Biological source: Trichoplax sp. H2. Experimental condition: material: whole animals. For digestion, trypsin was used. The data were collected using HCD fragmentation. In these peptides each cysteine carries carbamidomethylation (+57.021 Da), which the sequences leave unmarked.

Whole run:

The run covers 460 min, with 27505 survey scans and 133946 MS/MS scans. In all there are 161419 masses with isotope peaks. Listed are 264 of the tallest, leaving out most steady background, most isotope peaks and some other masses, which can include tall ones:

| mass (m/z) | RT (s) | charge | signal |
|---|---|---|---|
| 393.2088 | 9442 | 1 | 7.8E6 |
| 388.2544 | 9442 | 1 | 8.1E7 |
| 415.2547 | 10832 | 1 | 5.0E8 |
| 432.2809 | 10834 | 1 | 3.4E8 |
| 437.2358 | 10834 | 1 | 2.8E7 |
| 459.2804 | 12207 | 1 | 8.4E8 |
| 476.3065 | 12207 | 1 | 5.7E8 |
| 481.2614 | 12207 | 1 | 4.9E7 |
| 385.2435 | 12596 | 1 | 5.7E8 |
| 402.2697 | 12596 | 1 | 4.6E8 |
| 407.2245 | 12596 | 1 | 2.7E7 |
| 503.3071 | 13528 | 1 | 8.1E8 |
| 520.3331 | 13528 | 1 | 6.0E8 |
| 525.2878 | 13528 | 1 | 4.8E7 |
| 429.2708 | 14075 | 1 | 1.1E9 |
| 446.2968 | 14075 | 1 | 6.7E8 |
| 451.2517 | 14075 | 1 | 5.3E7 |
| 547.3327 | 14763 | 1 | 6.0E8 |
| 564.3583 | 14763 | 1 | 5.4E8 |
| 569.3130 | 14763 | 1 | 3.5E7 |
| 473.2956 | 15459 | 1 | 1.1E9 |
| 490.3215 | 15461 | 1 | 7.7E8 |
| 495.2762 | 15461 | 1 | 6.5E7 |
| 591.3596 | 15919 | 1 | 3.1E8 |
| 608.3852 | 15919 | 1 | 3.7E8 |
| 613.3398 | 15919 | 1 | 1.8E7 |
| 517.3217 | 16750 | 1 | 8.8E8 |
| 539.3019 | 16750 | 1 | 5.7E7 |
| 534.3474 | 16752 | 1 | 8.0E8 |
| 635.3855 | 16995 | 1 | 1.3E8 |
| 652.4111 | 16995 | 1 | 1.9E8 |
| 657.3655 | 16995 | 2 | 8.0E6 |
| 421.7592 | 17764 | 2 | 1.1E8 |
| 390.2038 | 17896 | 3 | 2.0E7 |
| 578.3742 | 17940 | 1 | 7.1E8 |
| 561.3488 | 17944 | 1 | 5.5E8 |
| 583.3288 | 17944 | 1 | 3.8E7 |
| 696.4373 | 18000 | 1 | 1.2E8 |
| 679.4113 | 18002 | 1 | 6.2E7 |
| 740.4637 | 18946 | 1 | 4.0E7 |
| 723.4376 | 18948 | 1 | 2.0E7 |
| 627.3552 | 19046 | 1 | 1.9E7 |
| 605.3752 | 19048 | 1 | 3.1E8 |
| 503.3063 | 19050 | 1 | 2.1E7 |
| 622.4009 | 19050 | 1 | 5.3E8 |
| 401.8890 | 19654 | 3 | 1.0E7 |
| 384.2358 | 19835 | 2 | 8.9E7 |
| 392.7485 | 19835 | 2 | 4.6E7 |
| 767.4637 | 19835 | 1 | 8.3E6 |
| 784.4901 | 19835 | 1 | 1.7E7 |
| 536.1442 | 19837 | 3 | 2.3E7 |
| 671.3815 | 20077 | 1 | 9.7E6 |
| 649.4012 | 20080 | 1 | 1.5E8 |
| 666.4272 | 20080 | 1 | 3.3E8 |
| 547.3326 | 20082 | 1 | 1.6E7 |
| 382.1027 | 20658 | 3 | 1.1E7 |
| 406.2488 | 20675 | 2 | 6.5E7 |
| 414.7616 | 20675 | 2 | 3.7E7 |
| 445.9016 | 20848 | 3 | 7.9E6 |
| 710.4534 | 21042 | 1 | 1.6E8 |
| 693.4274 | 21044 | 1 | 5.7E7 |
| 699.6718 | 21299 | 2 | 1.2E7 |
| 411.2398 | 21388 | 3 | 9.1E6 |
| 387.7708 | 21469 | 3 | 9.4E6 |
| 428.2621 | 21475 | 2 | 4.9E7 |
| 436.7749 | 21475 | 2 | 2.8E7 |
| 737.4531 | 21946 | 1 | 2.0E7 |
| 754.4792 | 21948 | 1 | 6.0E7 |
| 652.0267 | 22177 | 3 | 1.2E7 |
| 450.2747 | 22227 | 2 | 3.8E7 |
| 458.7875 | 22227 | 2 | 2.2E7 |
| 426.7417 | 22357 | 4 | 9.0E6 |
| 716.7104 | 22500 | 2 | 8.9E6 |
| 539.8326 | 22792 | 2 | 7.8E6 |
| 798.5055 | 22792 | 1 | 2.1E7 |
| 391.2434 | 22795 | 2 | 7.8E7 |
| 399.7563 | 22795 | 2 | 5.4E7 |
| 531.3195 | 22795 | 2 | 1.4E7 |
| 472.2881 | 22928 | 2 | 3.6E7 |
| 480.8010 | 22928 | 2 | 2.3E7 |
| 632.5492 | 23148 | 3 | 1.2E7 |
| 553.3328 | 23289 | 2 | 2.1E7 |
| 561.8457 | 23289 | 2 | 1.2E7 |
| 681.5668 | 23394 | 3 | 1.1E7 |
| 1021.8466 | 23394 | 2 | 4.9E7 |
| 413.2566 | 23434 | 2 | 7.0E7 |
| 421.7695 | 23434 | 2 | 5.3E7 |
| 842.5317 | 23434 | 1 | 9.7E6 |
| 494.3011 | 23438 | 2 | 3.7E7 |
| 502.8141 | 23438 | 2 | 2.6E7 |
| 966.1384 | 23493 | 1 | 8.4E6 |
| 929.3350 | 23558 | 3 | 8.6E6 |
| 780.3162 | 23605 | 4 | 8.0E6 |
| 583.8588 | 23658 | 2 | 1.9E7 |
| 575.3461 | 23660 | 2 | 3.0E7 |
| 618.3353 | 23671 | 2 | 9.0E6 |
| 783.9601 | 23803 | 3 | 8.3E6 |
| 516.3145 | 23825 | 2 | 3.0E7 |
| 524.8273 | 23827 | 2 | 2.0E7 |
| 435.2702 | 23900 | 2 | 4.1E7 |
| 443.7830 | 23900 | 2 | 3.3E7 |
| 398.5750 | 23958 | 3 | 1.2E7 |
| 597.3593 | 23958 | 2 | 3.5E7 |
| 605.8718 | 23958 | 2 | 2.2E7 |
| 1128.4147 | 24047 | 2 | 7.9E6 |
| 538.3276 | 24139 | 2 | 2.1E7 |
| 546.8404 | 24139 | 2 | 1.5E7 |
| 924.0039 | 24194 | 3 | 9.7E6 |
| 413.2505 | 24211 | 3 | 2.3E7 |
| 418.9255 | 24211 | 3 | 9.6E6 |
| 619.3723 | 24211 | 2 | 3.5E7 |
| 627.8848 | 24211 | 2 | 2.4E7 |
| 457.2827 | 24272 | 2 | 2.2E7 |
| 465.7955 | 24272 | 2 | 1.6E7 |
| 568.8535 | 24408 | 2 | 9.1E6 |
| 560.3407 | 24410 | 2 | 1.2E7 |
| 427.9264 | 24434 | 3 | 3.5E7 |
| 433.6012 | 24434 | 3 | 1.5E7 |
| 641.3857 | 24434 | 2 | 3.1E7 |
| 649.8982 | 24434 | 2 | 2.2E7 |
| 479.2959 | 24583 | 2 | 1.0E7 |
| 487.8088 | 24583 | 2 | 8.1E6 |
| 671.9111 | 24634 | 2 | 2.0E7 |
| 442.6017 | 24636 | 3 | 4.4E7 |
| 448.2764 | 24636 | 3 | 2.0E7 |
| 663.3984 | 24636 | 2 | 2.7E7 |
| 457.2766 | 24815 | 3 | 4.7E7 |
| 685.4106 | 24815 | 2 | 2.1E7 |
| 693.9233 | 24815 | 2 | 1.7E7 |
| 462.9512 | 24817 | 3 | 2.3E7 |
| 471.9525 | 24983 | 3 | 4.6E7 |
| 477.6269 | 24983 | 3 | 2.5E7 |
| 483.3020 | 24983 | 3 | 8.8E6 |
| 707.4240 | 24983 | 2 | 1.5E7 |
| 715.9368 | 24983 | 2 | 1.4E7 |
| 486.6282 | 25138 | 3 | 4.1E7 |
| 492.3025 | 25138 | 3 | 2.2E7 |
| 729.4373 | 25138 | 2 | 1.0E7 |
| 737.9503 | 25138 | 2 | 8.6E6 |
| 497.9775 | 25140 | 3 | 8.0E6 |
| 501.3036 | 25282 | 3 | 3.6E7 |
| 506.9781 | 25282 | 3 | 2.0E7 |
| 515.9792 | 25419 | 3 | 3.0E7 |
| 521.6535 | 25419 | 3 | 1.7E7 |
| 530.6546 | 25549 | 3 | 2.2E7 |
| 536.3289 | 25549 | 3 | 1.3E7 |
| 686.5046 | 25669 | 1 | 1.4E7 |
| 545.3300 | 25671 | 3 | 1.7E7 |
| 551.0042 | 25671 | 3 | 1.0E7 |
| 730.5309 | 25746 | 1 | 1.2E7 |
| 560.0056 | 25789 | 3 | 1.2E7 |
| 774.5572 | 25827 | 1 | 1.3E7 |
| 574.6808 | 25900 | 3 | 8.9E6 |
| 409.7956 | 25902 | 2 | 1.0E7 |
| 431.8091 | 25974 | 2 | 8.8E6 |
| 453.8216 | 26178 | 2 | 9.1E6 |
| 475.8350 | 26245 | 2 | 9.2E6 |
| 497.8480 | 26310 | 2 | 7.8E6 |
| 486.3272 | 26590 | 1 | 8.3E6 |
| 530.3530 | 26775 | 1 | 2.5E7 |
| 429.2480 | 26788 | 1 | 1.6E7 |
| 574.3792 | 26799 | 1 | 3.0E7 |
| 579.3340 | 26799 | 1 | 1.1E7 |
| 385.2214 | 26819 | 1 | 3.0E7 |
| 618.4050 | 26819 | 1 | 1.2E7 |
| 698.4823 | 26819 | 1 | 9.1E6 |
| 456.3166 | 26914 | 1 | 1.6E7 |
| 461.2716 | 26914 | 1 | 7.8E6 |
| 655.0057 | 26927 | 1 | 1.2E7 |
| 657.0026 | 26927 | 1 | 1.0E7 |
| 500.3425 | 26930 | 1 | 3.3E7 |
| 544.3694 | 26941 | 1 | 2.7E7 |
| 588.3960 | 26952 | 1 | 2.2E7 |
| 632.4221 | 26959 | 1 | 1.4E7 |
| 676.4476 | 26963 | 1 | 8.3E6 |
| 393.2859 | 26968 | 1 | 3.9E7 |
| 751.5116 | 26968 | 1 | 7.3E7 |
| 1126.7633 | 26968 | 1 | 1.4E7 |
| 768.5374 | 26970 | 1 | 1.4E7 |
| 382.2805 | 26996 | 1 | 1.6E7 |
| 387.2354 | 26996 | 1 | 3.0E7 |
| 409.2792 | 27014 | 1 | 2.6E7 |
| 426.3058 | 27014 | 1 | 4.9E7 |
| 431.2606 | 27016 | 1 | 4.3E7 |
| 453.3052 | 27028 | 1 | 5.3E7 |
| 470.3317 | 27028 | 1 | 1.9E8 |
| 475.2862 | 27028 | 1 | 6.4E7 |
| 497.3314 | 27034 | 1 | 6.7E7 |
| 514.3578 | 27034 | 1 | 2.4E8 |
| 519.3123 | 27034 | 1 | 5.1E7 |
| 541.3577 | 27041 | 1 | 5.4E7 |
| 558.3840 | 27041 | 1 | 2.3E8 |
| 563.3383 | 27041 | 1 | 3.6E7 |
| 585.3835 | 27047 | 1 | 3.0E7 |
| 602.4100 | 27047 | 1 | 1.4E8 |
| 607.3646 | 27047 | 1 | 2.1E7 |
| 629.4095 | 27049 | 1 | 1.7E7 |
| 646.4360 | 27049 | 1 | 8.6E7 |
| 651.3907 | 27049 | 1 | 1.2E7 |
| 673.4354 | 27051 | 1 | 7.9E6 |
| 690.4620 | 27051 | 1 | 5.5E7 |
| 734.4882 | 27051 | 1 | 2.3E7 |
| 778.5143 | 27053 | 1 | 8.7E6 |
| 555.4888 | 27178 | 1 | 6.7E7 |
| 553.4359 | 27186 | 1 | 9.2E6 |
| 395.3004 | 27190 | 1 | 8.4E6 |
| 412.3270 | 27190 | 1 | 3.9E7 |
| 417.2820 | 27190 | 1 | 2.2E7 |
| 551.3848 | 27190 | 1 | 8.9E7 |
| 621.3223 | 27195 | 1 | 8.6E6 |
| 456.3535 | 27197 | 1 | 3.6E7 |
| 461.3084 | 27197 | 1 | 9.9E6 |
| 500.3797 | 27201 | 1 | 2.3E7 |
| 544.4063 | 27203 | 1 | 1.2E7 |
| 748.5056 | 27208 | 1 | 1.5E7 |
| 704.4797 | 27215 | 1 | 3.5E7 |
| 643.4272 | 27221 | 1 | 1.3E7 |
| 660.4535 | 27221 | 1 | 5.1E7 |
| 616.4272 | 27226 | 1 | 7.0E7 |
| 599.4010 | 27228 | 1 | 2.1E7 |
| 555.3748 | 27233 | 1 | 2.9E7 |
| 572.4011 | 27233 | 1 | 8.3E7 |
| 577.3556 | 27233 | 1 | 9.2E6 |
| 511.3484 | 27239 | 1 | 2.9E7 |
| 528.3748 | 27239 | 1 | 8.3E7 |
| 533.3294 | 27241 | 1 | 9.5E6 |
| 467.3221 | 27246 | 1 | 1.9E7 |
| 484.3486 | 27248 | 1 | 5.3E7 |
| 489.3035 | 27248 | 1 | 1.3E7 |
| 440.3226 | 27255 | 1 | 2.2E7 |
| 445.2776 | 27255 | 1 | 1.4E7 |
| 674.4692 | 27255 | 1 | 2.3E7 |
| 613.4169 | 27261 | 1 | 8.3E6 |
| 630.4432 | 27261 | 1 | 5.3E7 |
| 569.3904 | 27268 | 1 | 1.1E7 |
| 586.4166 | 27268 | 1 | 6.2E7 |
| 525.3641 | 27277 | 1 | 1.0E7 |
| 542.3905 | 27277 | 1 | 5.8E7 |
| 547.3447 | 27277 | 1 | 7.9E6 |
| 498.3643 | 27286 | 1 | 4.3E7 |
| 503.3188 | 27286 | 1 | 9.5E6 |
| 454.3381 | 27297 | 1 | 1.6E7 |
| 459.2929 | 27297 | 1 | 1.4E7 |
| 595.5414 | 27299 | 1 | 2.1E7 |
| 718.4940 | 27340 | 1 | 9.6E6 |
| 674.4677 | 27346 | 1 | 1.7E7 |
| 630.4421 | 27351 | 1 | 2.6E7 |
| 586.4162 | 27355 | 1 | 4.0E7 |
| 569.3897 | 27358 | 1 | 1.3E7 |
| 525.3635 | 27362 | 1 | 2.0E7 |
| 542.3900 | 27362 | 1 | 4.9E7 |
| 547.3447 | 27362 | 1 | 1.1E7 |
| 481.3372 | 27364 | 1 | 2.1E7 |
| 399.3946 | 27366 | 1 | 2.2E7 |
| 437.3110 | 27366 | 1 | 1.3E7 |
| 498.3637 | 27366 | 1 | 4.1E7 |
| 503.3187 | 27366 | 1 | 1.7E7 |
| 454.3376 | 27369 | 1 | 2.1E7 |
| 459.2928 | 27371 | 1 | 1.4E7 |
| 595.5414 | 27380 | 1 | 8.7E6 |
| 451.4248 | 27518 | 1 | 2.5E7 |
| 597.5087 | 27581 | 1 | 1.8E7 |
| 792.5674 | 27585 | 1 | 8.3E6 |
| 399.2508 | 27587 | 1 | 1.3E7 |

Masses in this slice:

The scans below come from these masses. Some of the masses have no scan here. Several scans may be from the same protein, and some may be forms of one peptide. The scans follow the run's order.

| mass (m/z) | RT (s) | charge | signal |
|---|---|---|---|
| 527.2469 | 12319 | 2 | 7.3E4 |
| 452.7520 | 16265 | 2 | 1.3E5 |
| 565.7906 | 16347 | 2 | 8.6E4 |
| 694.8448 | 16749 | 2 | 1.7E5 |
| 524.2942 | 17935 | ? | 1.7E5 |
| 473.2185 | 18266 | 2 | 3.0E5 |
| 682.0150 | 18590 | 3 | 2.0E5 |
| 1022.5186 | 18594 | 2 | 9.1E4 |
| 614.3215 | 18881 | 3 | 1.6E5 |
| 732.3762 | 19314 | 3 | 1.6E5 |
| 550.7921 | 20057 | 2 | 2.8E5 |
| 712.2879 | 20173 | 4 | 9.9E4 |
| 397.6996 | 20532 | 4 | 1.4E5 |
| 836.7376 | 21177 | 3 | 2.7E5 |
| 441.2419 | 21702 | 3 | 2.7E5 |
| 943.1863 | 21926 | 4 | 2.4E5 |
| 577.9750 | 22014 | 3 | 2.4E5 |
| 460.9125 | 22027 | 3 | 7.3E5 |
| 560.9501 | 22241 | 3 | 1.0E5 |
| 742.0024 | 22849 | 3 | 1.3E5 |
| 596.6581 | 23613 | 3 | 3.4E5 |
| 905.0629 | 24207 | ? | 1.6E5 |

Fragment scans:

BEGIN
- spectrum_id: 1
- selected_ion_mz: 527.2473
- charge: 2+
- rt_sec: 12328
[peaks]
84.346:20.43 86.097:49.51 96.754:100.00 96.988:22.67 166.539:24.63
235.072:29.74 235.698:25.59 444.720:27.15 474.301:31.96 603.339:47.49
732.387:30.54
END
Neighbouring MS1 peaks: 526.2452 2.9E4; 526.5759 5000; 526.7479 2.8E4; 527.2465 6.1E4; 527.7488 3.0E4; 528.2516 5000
Putative peptide: M(ox)SSEEIVSR, probability 99%
Identified fragments:
mz,ion
86.097,immonium L/I
603.339,y5
474.301,y4
732.387,y6
235.072,b2
444.720,y8-H2O^2+

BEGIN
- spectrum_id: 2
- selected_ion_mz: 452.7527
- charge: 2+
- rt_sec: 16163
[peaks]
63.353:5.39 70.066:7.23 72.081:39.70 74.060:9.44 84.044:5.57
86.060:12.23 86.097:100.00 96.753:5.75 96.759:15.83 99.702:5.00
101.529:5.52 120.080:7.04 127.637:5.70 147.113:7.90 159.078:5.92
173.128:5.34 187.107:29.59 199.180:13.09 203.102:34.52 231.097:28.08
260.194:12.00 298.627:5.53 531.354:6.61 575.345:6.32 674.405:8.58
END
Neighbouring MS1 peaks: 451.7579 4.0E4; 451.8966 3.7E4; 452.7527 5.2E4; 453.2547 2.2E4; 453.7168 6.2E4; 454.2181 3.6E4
Putative peptide: TEVVSELK, probability 95%
Identified fragments:
mz,ion
86.097,immonium L/I
72.081,immonium V
203.102,a2
187.107,internal VS
231.097,b2
260.194,y2
74.060,a1
674.405,y6
147.113,y1
575.345,y5
84.044,immonium E-H2O

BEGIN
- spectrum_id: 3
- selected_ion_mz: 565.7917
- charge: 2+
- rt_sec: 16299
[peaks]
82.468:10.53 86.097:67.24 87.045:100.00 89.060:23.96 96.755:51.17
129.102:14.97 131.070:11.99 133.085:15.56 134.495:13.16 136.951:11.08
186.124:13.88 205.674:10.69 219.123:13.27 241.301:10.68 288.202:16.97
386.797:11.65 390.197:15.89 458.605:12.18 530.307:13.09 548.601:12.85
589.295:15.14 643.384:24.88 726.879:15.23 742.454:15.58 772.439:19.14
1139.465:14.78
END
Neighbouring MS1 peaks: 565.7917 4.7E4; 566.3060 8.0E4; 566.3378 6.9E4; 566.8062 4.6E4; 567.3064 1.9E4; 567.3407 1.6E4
Putative peptide: NNCVLVNAAR, probability 90%
Identified fragments:
mz,ion
86.097,immonium L/I
643.384,y6
742.454,y7
530.307,y5

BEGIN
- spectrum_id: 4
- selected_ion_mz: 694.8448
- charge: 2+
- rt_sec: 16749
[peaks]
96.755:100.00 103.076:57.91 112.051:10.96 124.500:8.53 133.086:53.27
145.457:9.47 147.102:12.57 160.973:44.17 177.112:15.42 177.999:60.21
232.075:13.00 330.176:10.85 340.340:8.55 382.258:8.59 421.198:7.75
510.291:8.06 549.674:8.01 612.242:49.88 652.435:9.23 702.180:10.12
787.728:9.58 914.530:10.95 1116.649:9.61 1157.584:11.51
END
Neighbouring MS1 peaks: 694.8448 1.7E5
Putative peptide: ACDQPLALTSANK, probability 60%
Identified fragments:
mz,ion
232.075,b2
914.530,y9

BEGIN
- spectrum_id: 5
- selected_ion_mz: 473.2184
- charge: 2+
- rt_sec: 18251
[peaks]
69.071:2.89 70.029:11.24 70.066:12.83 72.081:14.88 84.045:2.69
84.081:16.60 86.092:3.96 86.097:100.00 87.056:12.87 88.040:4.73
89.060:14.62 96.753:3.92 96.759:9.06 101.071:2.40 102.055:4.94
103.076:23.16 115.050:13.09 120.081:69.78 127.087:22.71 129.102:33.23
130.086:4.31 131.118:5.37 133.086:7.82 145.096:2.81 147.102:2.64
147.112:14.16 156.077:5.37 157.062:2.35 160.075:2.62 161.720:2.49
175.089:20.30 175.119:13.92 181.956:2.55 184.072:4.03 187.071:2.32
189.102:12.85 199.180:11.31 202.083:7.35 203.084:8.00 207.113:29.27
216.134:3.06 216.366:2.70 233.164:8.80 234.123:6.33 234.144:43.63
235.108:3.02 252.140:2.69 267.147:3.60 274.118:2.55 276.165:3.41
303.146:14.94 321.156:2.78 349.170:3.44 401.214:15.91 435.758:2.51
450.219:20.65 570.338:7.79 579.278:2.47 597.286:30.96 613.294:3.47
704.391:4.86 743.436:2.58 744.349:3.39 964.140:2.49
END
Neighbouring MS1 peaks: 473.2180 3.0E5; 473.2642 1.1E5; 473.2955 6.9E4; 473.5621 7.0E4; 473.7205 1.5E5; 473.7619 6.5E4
Putative peptide: GGSFFTDSK, probability 99%
Identified fragments:
mz,ion
120.081,immonium F
234.144,y2
129.102,y1-H2O
597.286,y5
450.219,y4
84.081,immonium K-NH3
147.112,y1
115.050,b2
87.056,a2
202.083,b3
88.040,immonium D
130.086,y1-NH3
184.072,b3-H2O
349.170,y3
744.349,y6
216.134,y2-H2O
579.278,y5-H2O

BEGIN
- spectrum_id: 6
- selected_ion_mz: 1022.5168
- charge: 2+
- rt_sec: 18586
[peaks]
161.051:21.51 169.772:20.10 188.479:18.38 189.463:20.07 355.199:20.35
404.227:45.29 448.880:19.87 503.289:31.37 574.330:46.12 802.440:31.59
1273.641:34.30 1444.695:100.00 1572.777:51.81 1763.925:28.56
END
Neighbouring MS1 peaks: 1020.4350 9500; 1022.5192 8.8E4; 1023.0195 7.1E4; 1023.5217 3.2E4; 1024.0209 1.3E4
Putative peptide: LASTVQGNQEDVEVAVSAAR, probability 90%
Identified fragments:
mz,ion
1444.695,y14
1572.777,y15
574.330,y6
404.227,y4
1273.641,y12
802.440,y8
503.289,y5
355.199,b4-H2O

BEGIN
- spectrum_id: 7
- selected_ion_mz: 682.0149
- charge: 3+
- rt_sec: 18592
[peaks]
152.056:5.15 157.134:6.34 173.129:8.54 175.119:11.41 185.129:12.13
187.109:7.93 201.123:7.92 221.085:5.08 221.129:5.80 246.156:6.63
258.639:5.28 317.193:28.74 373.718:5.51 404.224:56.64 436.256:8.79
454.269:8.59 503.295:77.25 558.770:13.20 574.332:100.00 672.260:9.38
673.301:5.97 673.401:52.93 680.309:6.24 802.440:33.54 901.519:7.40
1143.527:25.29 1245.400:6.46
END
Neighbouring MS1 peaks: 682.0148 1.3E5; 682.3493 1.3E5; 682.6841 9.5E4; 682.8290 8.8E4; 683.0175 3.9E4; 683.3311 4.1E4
Same neutral mass as scan 6, at another charge and at about the same time. Shared peaks include that scan's y4, y5, y6 and y8.
Putative peptide: LASTVQGNQEDVEVAVSAAR, probability 99%
Identified fragments:
mz,ion
574.332,y6
503.295,y5
404.224,y4
673.401,y7
802.440,y8
317.193,y3
1143.527,b11
185.129,b2
175.119,y1
454.269,b5-H2O
173.129,internal TV-CO
187.109,internal VS
201.123,internal TV
901.519,y9
246.156,y2
157.134,a2

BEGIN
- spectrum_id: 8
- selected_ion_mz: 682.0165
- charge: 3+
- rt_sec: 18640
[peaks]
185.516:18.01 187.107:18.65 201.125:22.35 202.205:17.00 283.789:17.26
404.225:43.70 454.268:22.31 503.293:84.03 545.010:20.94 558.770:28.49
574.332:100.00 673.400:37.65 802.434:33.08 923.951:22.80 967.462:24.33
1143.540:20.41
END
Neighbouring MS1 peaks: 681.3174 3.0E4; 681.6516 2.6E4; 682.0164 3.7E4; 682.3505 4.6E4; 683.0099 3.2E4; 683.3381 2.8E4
The same precursor as scan 7. Recurring here: scan 7's b11, y4, y5, y6, y7 and y8.
Putative peptide: LASTVQGNQEDVEVAVSAAR, probability 90%
Identified fragments:
mz,ion
574.332,y6
503.293,y5
404.225,y4
673.400,y7
802.434,y8
201.125,internal TV
454.268,b5-H2O
1143.540,b11
187.107,internal VS

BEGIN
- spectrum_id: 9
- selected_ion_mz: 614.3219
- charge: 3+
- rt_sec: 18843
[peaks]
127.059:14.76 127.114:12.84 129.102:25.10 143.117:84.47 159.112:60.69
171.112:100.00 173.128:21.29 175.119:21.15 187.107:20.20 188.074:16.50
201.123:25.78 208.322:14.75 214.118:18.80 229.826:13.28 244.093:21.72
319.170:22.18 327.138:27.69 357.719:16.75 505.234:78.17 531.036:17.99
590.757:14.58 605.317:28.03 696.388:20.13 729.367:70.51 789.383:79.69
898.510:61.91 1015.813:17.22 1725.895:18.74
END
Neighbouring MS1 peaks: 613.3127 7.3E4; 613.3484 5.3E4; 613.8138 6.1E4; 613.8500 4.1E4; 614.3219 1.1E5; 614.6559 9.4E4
Putative peptide: AVVNPDNKTIGQVGEGSR, probability 90%
Identified fragments:
mz,ion
171.112,b2
143.117,a2
789.383,y8
505.234,y5
729.367,y14^2+
319.170,y3
244.093,internal GEG
175.119,y1
214.118,internal VN

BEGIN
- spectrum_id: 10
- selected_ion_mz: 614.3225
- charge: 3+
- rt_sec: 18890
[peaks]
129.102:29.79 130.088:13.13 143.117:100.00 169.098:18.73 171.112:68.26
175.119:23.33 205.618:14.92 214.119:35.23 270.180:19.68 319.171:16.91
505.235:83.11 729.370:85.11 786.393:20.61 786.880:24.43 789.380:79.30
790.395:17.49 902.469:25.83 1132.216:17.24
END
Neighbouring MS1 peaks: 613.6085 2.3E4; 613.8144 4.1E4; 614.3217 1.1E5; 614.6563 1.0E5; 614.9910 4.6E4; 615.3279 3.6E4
Same precursor as scan 9. The peaks in common include that scan's b2, y1, y3, y5, y8 and y14^2+.
Putative peptide: AVVNPDNKTIGQVGEGSR, probability 99%
Identified fragments:
mz,ion
143.117,a2
729.370,y14^2+
505.235,y5
789.380,y8
171.112,b2
214.119,internal VN
902.469,y9
175.119,y1
786.393,y15^2+
270.180,b3
790.395,b16^2+
319.171,y3

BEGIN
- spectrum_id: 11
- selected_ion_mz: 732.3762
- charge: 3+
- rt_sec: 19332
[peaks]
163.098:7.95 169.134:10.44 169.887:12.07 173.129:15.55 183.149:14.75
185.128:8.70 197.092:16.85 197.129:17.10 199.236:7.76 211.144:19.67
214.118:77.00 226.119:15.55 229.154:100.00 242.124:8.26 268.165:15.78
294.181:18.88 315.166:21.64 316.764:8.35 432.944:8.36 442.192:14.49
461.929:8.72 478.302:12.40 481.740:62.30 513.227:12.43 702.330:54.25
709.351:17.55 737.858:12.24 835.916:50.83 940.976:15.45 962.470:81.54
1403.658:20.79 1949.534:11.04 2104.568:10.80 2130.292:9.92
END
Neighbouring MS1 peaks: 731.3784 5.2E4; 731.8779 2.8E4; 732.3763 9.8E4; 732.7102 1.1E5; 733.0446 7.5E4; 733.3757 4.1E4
Putative peptide: VNTPLPVAPQTDPGCSTGQKK, probability 90%
Identified fragments:
mz,ion
962.470,y9
214.118,b2
481.740,y9^2+
702.330,y13^2+
835.916,y16^2+
315.166,b3
1403.658,y13
211.144,internal PL
197.129,internal PV
197.092,b2-NH3
268.165,internal PVA
226.119,internal PQ
940.976,y18^2+
183.149,internal PL-CO
442.192,internal PQTD
478.302,internal PLPVA
737.858,y14^2+
169.134,internal PV-CO

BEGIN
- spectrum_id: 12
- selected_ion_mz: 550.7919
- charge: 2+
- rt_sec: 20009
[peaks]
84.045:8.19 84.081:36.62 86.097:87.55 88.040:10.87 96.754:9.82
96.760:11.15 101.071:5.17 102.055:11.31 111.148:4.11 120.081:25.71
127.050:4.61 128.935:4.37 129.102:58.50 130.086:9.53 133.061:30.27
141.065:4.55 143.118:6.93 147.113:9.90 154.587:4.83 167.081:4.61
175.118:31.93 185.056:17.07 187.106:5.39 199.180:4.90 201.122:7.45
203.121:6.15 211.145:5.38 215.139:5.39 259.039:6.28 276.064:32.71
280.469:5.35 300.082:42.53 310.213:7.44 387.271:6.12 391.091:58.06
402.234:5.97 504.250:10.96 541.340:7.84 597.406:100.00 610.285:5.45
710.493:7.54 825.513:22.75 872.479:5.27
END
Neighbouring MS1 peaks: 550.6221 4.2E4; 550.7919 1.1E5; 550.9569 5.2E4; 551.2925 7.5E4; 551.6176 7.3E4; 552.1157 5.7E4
Putative peptide: DCDIPIVIR, probability 99%
Identified fragments:
mz,ion
597.406,y5
86.097,immonium L/I
391.091,b3
276.064,b2
175.118,y1
825.513,y7
88.040,a1
710.493,y6
310.213,internal PIV
387.271,y3
211.145,internal IP

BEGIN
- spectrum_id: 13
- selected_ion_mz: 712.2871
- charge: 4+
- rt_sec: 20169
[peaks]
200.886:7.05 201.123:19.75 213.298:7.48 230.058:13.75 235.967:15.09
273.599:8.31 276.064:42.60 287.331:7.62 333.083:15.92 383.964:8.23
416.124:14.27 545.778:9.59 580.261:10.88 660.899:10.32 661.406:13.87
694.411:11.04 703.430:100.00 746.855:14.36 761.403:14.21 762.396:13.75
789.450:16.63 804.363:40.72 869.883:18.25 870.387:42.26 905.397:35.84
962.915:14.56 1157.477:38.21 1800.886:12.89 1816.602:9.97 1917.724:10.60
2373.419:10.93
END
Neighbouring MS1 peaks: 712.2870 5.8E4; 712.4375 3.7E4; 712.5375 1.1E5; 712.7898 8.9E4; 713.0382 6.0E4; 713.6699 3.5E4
Putative peptide: CDGTVDCDNAMDEDRCGITTRPCK, probability 90%
Identified fragments:
mz,ion
276.064,b2
804.363,y13^2+
1157.477,y19^2+
905.397,y15^2+
201.123,internal TV
869.883,y14^2+
333.083,b3
746.855,y12^2+
416.124,b4-H2O
762.396,y6
580.261,y14^3+

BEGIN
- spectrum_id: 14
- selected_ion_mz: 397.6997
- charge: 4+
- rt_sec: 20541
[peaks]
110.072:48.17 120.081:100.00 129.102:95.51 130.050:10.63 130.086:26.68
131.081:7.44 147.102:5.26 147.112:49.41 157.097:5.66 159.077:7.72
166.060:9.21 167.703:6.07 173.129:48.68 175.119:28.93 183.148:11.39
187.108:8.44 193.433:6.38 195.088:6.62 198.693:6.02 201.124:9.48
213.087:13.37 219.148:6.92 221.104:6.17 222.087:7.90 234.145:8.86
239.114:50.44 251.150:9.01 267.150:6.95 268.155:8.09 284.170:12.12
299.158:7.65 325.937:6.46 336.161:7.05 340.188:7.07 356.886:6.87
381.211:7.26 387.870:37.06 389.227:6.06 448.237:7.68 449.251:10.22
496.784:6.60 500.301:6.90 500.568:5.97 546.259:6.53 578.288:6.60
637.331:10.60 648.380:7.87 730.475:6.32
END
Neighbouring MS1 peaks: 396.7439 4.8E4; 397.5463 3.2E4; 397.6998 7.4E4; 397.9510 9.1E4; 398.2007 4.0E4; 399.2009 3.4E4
Putative peptide: THPLEDPDATNLHK, probability 99%
Identified fragments:
mz,ion
129.102,y1-H2O
239.114,b2
147.112,y1
110.072,immonium H
130.086,y1-NH3
284.170,y2
449.251,b4
448.237,y8^2+
299.158,y8^3+
340.188,internal PLE
336.161,b3
267.150,y2-NH3
578.288,b5
221.104,b2-H2O

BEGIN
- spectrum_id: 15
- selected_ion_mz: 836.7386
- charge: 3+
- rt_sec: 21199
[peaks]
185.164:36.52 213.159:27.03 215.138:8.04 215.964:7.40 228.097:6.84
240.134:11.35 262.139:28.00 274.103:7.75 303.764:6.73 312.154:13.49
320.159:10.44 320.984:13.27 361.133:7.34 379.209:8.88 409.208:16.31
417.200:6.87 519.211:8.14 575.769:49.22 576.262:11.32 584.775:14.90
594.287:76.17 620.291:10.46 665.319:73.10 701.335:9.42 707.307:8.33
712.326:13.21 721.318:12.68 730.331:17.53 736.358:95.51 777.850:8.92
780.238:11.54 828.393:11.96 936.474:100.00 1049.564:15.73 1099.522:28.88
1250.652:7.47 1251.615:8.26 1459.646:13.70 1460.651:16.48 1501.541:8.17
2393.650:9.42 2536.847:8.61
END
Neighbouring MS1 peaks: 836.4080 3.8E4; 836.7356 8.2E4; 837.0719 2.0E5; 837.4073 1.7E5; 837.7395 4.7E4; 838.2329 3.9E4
Putative peptide: VLTAAHCTSGTSASDITVAAGQFDK, probability 90%
Identified fragments:
mz,ion
936.474,y9
736.358,y7
594.287,y5
665.319,y6
185.164,a2
1099.522,b11
262.139,y2
213.159,b2
730.331,b15^2+
1460.651,b15 iso1
409.208,y3
1049.564,y10
584.775,b12-H2O^2+
1459.646,b15
721.318,b15-H2O^2+
828.393,b17-H2O^2+
620.291,b13-H2O^2+
777.850,b16-H2O^2+
1251.615,y12
215.138,internal LT
274.103,internal ASD
361.133,internal SASD
417.200,internal SDIT

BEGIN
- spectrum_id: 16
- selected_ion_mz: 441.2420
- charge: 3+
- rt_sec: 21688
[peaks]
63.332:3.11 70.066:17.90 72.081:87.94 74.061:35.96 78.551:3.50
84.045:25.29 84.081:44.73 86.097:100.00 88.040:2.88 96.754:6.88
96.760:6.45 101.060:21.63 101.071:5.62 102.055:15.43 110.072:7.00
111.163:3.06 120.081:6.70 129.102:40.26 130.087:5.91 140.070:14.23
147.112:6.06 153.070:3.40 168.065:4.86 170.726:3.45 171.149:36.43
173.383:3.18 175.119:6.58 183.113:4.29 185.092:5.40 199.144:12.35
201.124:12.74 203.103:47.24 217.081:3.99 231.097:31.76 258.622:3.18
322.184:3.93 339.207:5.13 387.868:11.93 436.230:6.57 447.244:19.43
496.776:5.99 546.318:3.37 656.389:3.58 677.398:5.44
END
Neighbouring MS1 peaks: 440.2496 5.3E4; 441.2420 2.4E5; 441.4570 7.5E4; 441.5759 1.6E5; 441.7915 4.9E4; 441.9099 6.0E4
Putative peptide: TEVVSELKNFR, probability 99%
Identified fragments:
mz,ion
86.097,immonium L/I
72.081,immonium V
203.103,a2
84.081,immonium K-NH3
171.149,internal VV-CO
74.061,a1
231.097,b2
84.045,immonium E-H2O
447.244,y7^2+
102.055,immonium E
199.144,internal VV
120.081,immonium F
175.119,y1
436.230,y3
496.776,y8^2+
677.398,y5
339.207,y5^2+
217.081,internal SE
322.184,y2
546.318,y9^2+

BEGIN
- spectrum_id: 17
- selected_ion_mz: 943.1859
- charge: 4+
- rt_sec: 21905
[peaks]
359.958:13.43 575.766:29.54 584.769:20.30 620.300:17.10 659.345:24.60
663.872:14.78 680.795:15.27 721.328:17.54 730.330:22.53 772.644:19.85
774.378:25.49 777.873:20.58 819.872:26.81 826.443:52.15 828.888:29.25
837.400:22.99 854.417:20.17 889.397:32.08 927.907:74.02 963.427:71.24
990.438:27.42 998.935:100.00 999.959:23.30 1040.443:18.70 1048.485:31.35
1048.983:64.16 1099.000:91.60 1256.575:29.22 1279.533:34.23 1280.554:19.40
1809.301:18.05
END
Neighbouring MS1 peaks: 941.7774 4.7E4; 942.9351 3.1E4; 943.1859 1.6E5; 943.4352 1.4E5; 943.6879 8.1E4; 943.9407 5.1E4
Putative peptide: VLTAAHCTSGTSASDITVAAGQFDKSSDTDDNEQIR picked at isotope +1, probability 90%
Identified fragments:
mz,ion
998.935,y18^2+
1099.000,y20^2+
927.907,y16^2+
963.427,y17^2+
1048.983,y19^2+ iso1
1279.533,y11
889.397,y7
1048.485,y19^2+
1256.575,y23^2+
990.438,y8
774.378,y6
659.345,y5
837.400,b17^2+
730.330,b15^2+
777.873,b16-H2O^2+
584.769,b12-H2O^2+
854.417,b8
721.328,b15-H2O^2+
620.300,b13-H2O^2+

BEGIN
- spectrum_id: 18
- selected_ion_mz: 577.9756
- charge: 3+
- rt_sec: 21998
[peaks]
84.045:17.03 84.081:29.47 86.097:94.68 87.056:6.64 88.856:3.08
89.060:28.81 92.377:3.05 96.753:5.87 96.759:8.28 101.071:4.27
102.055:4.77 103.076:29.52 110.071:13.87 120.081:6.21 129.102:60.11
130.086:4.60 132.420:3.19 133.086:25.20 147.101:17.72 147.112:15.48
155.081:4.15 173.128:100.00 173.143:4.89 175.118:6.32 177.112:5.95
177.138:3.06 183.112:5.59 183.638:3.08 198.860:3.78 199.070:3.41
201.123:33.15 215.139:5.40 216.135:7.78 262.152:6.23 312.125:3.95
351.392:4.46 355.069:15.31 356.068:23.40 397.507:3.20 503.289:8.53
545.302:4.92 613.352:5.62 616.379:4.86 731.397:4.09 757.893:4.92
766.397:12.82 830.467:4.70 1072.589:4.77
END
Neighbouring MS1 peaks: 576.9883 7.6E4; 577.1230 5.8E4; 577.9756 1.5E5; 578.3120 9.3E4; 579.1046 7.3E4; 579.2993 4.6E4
Putative peptide: SLEDSKLEVDLSIQR, probability 99%
Identified fragments:
mz,ion
173.128,a2
86.097,immonium L/I
201.123,b2
84.081,immonium K-NH3
84.045,immonium E-H2O
766.397,y13^2+
503.289,y4
216.135,internal SK
175.118,y1
183.112,b2-H2O
757.893,y13-NH3^2+
616.379,y5
1072.589,y9
102.055,immonium E
830.467,y7
101.071,immonium Q
731.397,y6

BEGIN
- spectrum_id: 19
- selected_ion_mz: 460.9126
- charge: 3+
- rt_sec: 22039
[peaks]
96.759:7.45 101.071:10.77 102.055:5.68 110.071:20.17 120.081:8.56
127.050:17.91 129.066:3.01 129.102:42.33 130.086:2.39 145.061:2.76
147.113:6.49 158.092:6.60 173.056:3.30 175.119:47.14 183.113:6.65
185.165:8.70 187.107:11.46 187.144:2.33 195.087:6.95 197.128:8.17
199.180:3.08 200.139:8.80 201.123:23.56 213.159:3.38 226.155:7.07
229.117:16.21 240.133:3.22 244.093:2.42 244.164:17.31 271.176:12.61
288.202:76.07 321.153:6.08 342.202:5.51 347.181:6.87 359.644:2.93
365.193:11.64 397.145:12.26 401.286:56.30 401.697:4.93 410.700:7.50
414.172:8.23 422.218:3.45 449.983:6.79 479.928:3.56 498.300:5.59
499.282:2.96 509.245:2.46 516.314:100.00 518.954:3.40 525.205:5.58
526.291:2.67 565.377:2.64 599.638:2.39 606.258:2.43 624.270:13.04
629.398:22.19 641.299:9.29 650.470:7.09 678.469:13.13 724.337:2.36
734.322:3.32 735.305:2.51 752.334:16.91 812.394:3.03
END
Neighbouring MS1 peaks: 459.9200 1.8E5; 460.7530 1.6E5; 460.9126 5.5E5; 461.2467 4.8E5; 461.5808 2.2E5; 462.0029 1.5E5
Putative peptide: NLHGSDQLDLLR, probability 99%
Identified fragments:
mz,ion
516.314,y4
288.202,y2
401.286,y3
175.119,y1
201.123,internal LD-CO
629.398,y5
110.071,immonium H
127.050,internal GS-H2O
752.334,b7
229.117,internal LD
624.270,b6
271.176,y2-NH3
397.145,internal HGSD
365.193,b3
101.071,immonium Q
200.139,a2
195.087,internal HG
347.181,b3-H2O
158.092,y1-NH3
498.300,y4-H2O
342.202,internal LDL
422.218,b4
734.322,b7-H2O
499.282,y4-NH3
145.061,internal GS
735.305,b7-NH3
509.245,b5
606.258,b6-H2O
244.093,internal DQ
724.337,a7

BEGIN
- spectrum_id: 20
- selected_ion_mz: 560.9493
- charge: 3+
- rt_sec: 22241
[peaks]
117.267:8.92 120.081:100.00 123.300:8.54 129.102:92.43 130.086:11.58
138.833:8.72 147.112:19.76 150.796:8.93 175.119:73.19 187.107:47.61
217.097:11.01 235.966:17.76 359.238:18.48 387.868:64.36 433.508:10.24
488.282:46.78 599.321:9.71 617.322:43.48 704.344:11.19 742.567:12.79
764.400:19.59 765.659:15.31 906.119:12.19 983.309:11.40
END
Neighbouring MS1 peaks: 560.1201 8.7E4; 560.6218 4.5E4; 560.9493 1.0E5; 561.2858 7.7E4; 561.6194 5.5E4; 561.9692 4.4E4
Putative peptide: KMNVSSGVNFEELAR, probability 90%
Identified fragments:
mz,ion
120.081,immonium F
175.119,y1
187.107,internal VS
488.282,y4
617.322,y5
764.400,y6
359.238,y3
704.344,b7
599.321,y5-H2O

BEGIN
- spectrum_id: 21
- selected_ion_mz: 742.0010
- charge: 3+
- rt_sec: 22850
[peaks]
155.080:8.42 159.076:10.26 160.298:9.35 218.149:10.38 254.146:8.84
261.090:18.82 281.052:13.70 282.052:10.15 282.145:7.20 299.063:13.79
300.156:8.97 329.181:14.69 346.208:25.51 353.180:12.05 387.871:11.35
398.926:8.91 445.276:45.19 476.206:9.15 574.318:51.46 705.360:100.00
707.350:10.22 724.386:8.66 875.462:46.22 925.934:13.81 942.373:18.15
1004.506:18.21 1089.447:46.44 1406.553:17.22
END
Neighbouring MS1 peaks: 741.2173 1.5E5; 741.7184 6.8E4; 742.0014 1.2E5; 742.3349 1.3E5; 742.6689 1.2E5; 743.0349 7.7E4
Putative peptide: SASEVSHEDFMEGIMEVQAK, probability 99%
Identified fragments:
mz,ion
705.360,y6
574.318,y5
1089.447,b10
875.462,y8
445.276,y4
346.208,y3
261.090,internal ME
1004.506,y9
942.373,b9
1406.553,b13
329.181,y3-NH3
353.180,y6^2+
218.149,y2
159.076,b2
300.156,internal EGI
282.145,internal EGI-H2O

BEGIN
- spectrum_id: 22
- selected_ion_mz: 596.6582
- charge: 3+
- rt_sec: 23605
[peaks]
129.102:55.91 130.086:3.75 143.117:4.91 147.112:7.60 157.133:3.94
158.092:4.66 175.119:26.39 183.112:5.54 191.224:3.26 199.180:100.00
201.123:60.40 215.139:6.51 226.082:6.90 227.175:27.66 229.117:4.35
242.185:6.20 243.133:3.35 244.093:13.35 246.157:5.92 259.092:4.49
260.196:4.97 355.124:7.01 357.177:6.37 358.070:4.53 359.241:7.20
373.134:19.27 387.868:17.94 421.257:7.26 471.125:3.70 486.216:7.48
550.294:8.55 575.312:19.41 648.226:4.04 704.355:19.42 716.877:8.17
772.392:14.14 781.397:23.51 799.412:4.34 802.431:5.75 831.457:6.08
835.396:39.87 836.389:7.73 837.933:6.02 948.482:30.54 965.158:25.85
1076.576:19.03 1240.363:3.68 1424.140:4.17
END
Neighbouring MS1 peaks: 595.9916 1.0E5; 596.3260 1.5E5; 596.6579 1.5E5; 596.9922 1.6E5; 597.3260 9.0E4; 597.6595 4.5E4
Putative peptide: LLENEIKIMESEIAR, probability 99%
Identified fragments:
mz,ion
199.180,a2
835.396,y7
948.482,y8
227.175,b2
175.119,y1
781.397,y13^2+
704.355,y6
575.312,y5
373.134,internal ENE
1076.576,y9
772.392,y13-H2O^2+
244.093,internal EN
716.877,y12^2+
486.216,internal LENE
359.241,y3
355.124,internal ENE-H2O
226.082,internal EN-H2O
215.139,internal LE-CO
357.177,internal LEN
242.185,internal IK
837.933,y14^2+
246.157,y2
158.092,y1-NH3
243.133,internal LE

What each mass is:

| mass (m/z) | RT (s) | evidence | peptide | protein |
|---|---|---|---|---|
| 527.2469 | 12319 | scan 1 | M(ox)SSEEIVSR | AAA+ ATPase domain-containing protein (B3RLD8) |
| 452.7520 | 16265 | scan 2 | TEVVSELK | Eukaryotic translation initiation factor 3 subunit E (B3S263) |
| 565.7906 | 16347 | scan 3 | NNCVLVNAAR | Glyoxylate reductase/hydroxypyruvate reductase (B3SAF7) |
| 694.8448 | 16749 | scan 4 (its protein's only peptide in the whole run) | ACDQPLALTSANK (uncertain) | Threonylcarbamoyl-AMP synthase (B3RY49), if the peptide is right (rests on one peptide) |
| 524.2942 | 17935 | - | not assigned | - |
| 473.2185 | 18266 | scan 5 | GGSFFTDSK | MAM domain-containing protein (B3S5U1) |
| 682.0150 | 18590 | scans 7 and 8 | LASTVQGNQEDVEVAVSAAR | Aldehyde dehydrogenase domain-containing protein (B3RW19) |
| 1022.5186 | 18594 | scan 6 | LASTVQGNQEDVEVAVSAAR | Aldehyde dehydrogenase domain-containing protein (B3RW19) |
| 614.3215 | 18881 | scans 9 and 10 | AVVNPDNKTIGQVGEGSR | Aldehyde dehydrogenase domain-containing protein (B3RW19) |
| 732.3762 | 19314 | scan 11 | VNTPLPVAPQTDPGCSTGQKK | MAM domain-containing protein (B3S5U1) |
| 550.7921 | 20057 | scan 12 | DCDIPIVIR | Aldehyde dehydrogenase domain-containing protein (B3RW19) |
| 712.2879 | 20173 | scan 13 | CDGTVDCDNAMDEDRCGITTRPCK | MAM domain-containing protein (B3S5U1) |
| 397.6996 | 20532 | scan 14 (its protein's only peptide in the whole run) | THPLEDPDATNLHK | SEC7 domain-containing protein (B3S0X5) (rests on one peptide) |
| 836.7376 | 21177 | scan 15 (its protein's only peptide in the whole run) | VLTAAHCTSGTSASDITVAAGQFDK | Peptidase S1 domain-containing protein (B3SEF1) (rests on one peptide) |
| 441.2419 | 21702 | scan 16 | TEVVSELKNFR | Eukaryotic translation initiation factor 3 subunit E (B3S263) |
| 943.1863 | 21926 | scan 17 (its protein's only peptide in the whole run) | VLTAAHCTSGTSASDITVAAGQFDKSSDTDDNEQIR picked at isotope +1 | Peptidase S1 domain-containing protein (B3SEF1) (rests on one peptide) |
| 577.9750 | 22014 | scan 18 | SLEDSKLEVDLSIQR | Aldehyde dehydrogenase domain-containing protein (B3RW19) |
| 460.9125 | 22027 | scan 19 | NLHGSDQLDLLR | MAM domain-containing protein (B3S5U1) |
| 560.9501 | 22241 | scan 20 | KMNVSSGVNFEELAR | AAA+ ATPase domain-containing protein (B3RLD8) |
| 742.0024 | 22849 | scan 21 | SASEVSHEDFMEGIMEVQAK | AAA+ ATPase domain-containing protein (B3RLD8) |
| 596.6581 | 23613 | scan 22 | LLENEIKIMESEIAR | AAA+ ATPase domain-containing protein (B3RLD8) |
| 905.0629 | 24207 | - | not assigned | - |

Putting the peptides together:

- Scans 1, 20, 21 and 22: 4 peptides of AAA+ ATPase domain-containing protein (TRIADDRAFT_49668, B3RLD8, Trichoplax adhaerens). These scans cover residues 1-9, 12-26, 337-351 and 376-395 of its 404 residues.
- Scans 2 and 16: 2 peptides of Eukaryotic translation initiation factor 3 subunit E (TRIADDRAFT_50473, B3S263, Trichoplax adhaerens). These scans cover residues 76-86 of its 443 residues.
- Scans 5, 11, 13 and 19: 4 peptides of MAM domain-containing protein (TRIADDRAFT_59475, B3S5U1, Trichoplax adhaerens). These scans cover residues 874-885, 1523-1531, 1837-1857 and 4037-4060 of its 4196 residues.
- Scans 6, 7, 8, 9, 10, 12 and 18: 4 peptides of Aldehyde dehydrogenase domain-containing protein (TRIADDRAFT_23891, B3RW19, Trichoplax adhaerens). These scans cover residues 91-110, 159-167, 590-607 and 661-675 of its 852 residues.
- Scans 15 and 17: 2 peptides of Peptidase S1 domain-containing protein (TRIADDRAFT_63449, B3SEF1, Trichoplax adhaerens). These scans cover residues 65-100 of its 242 residues.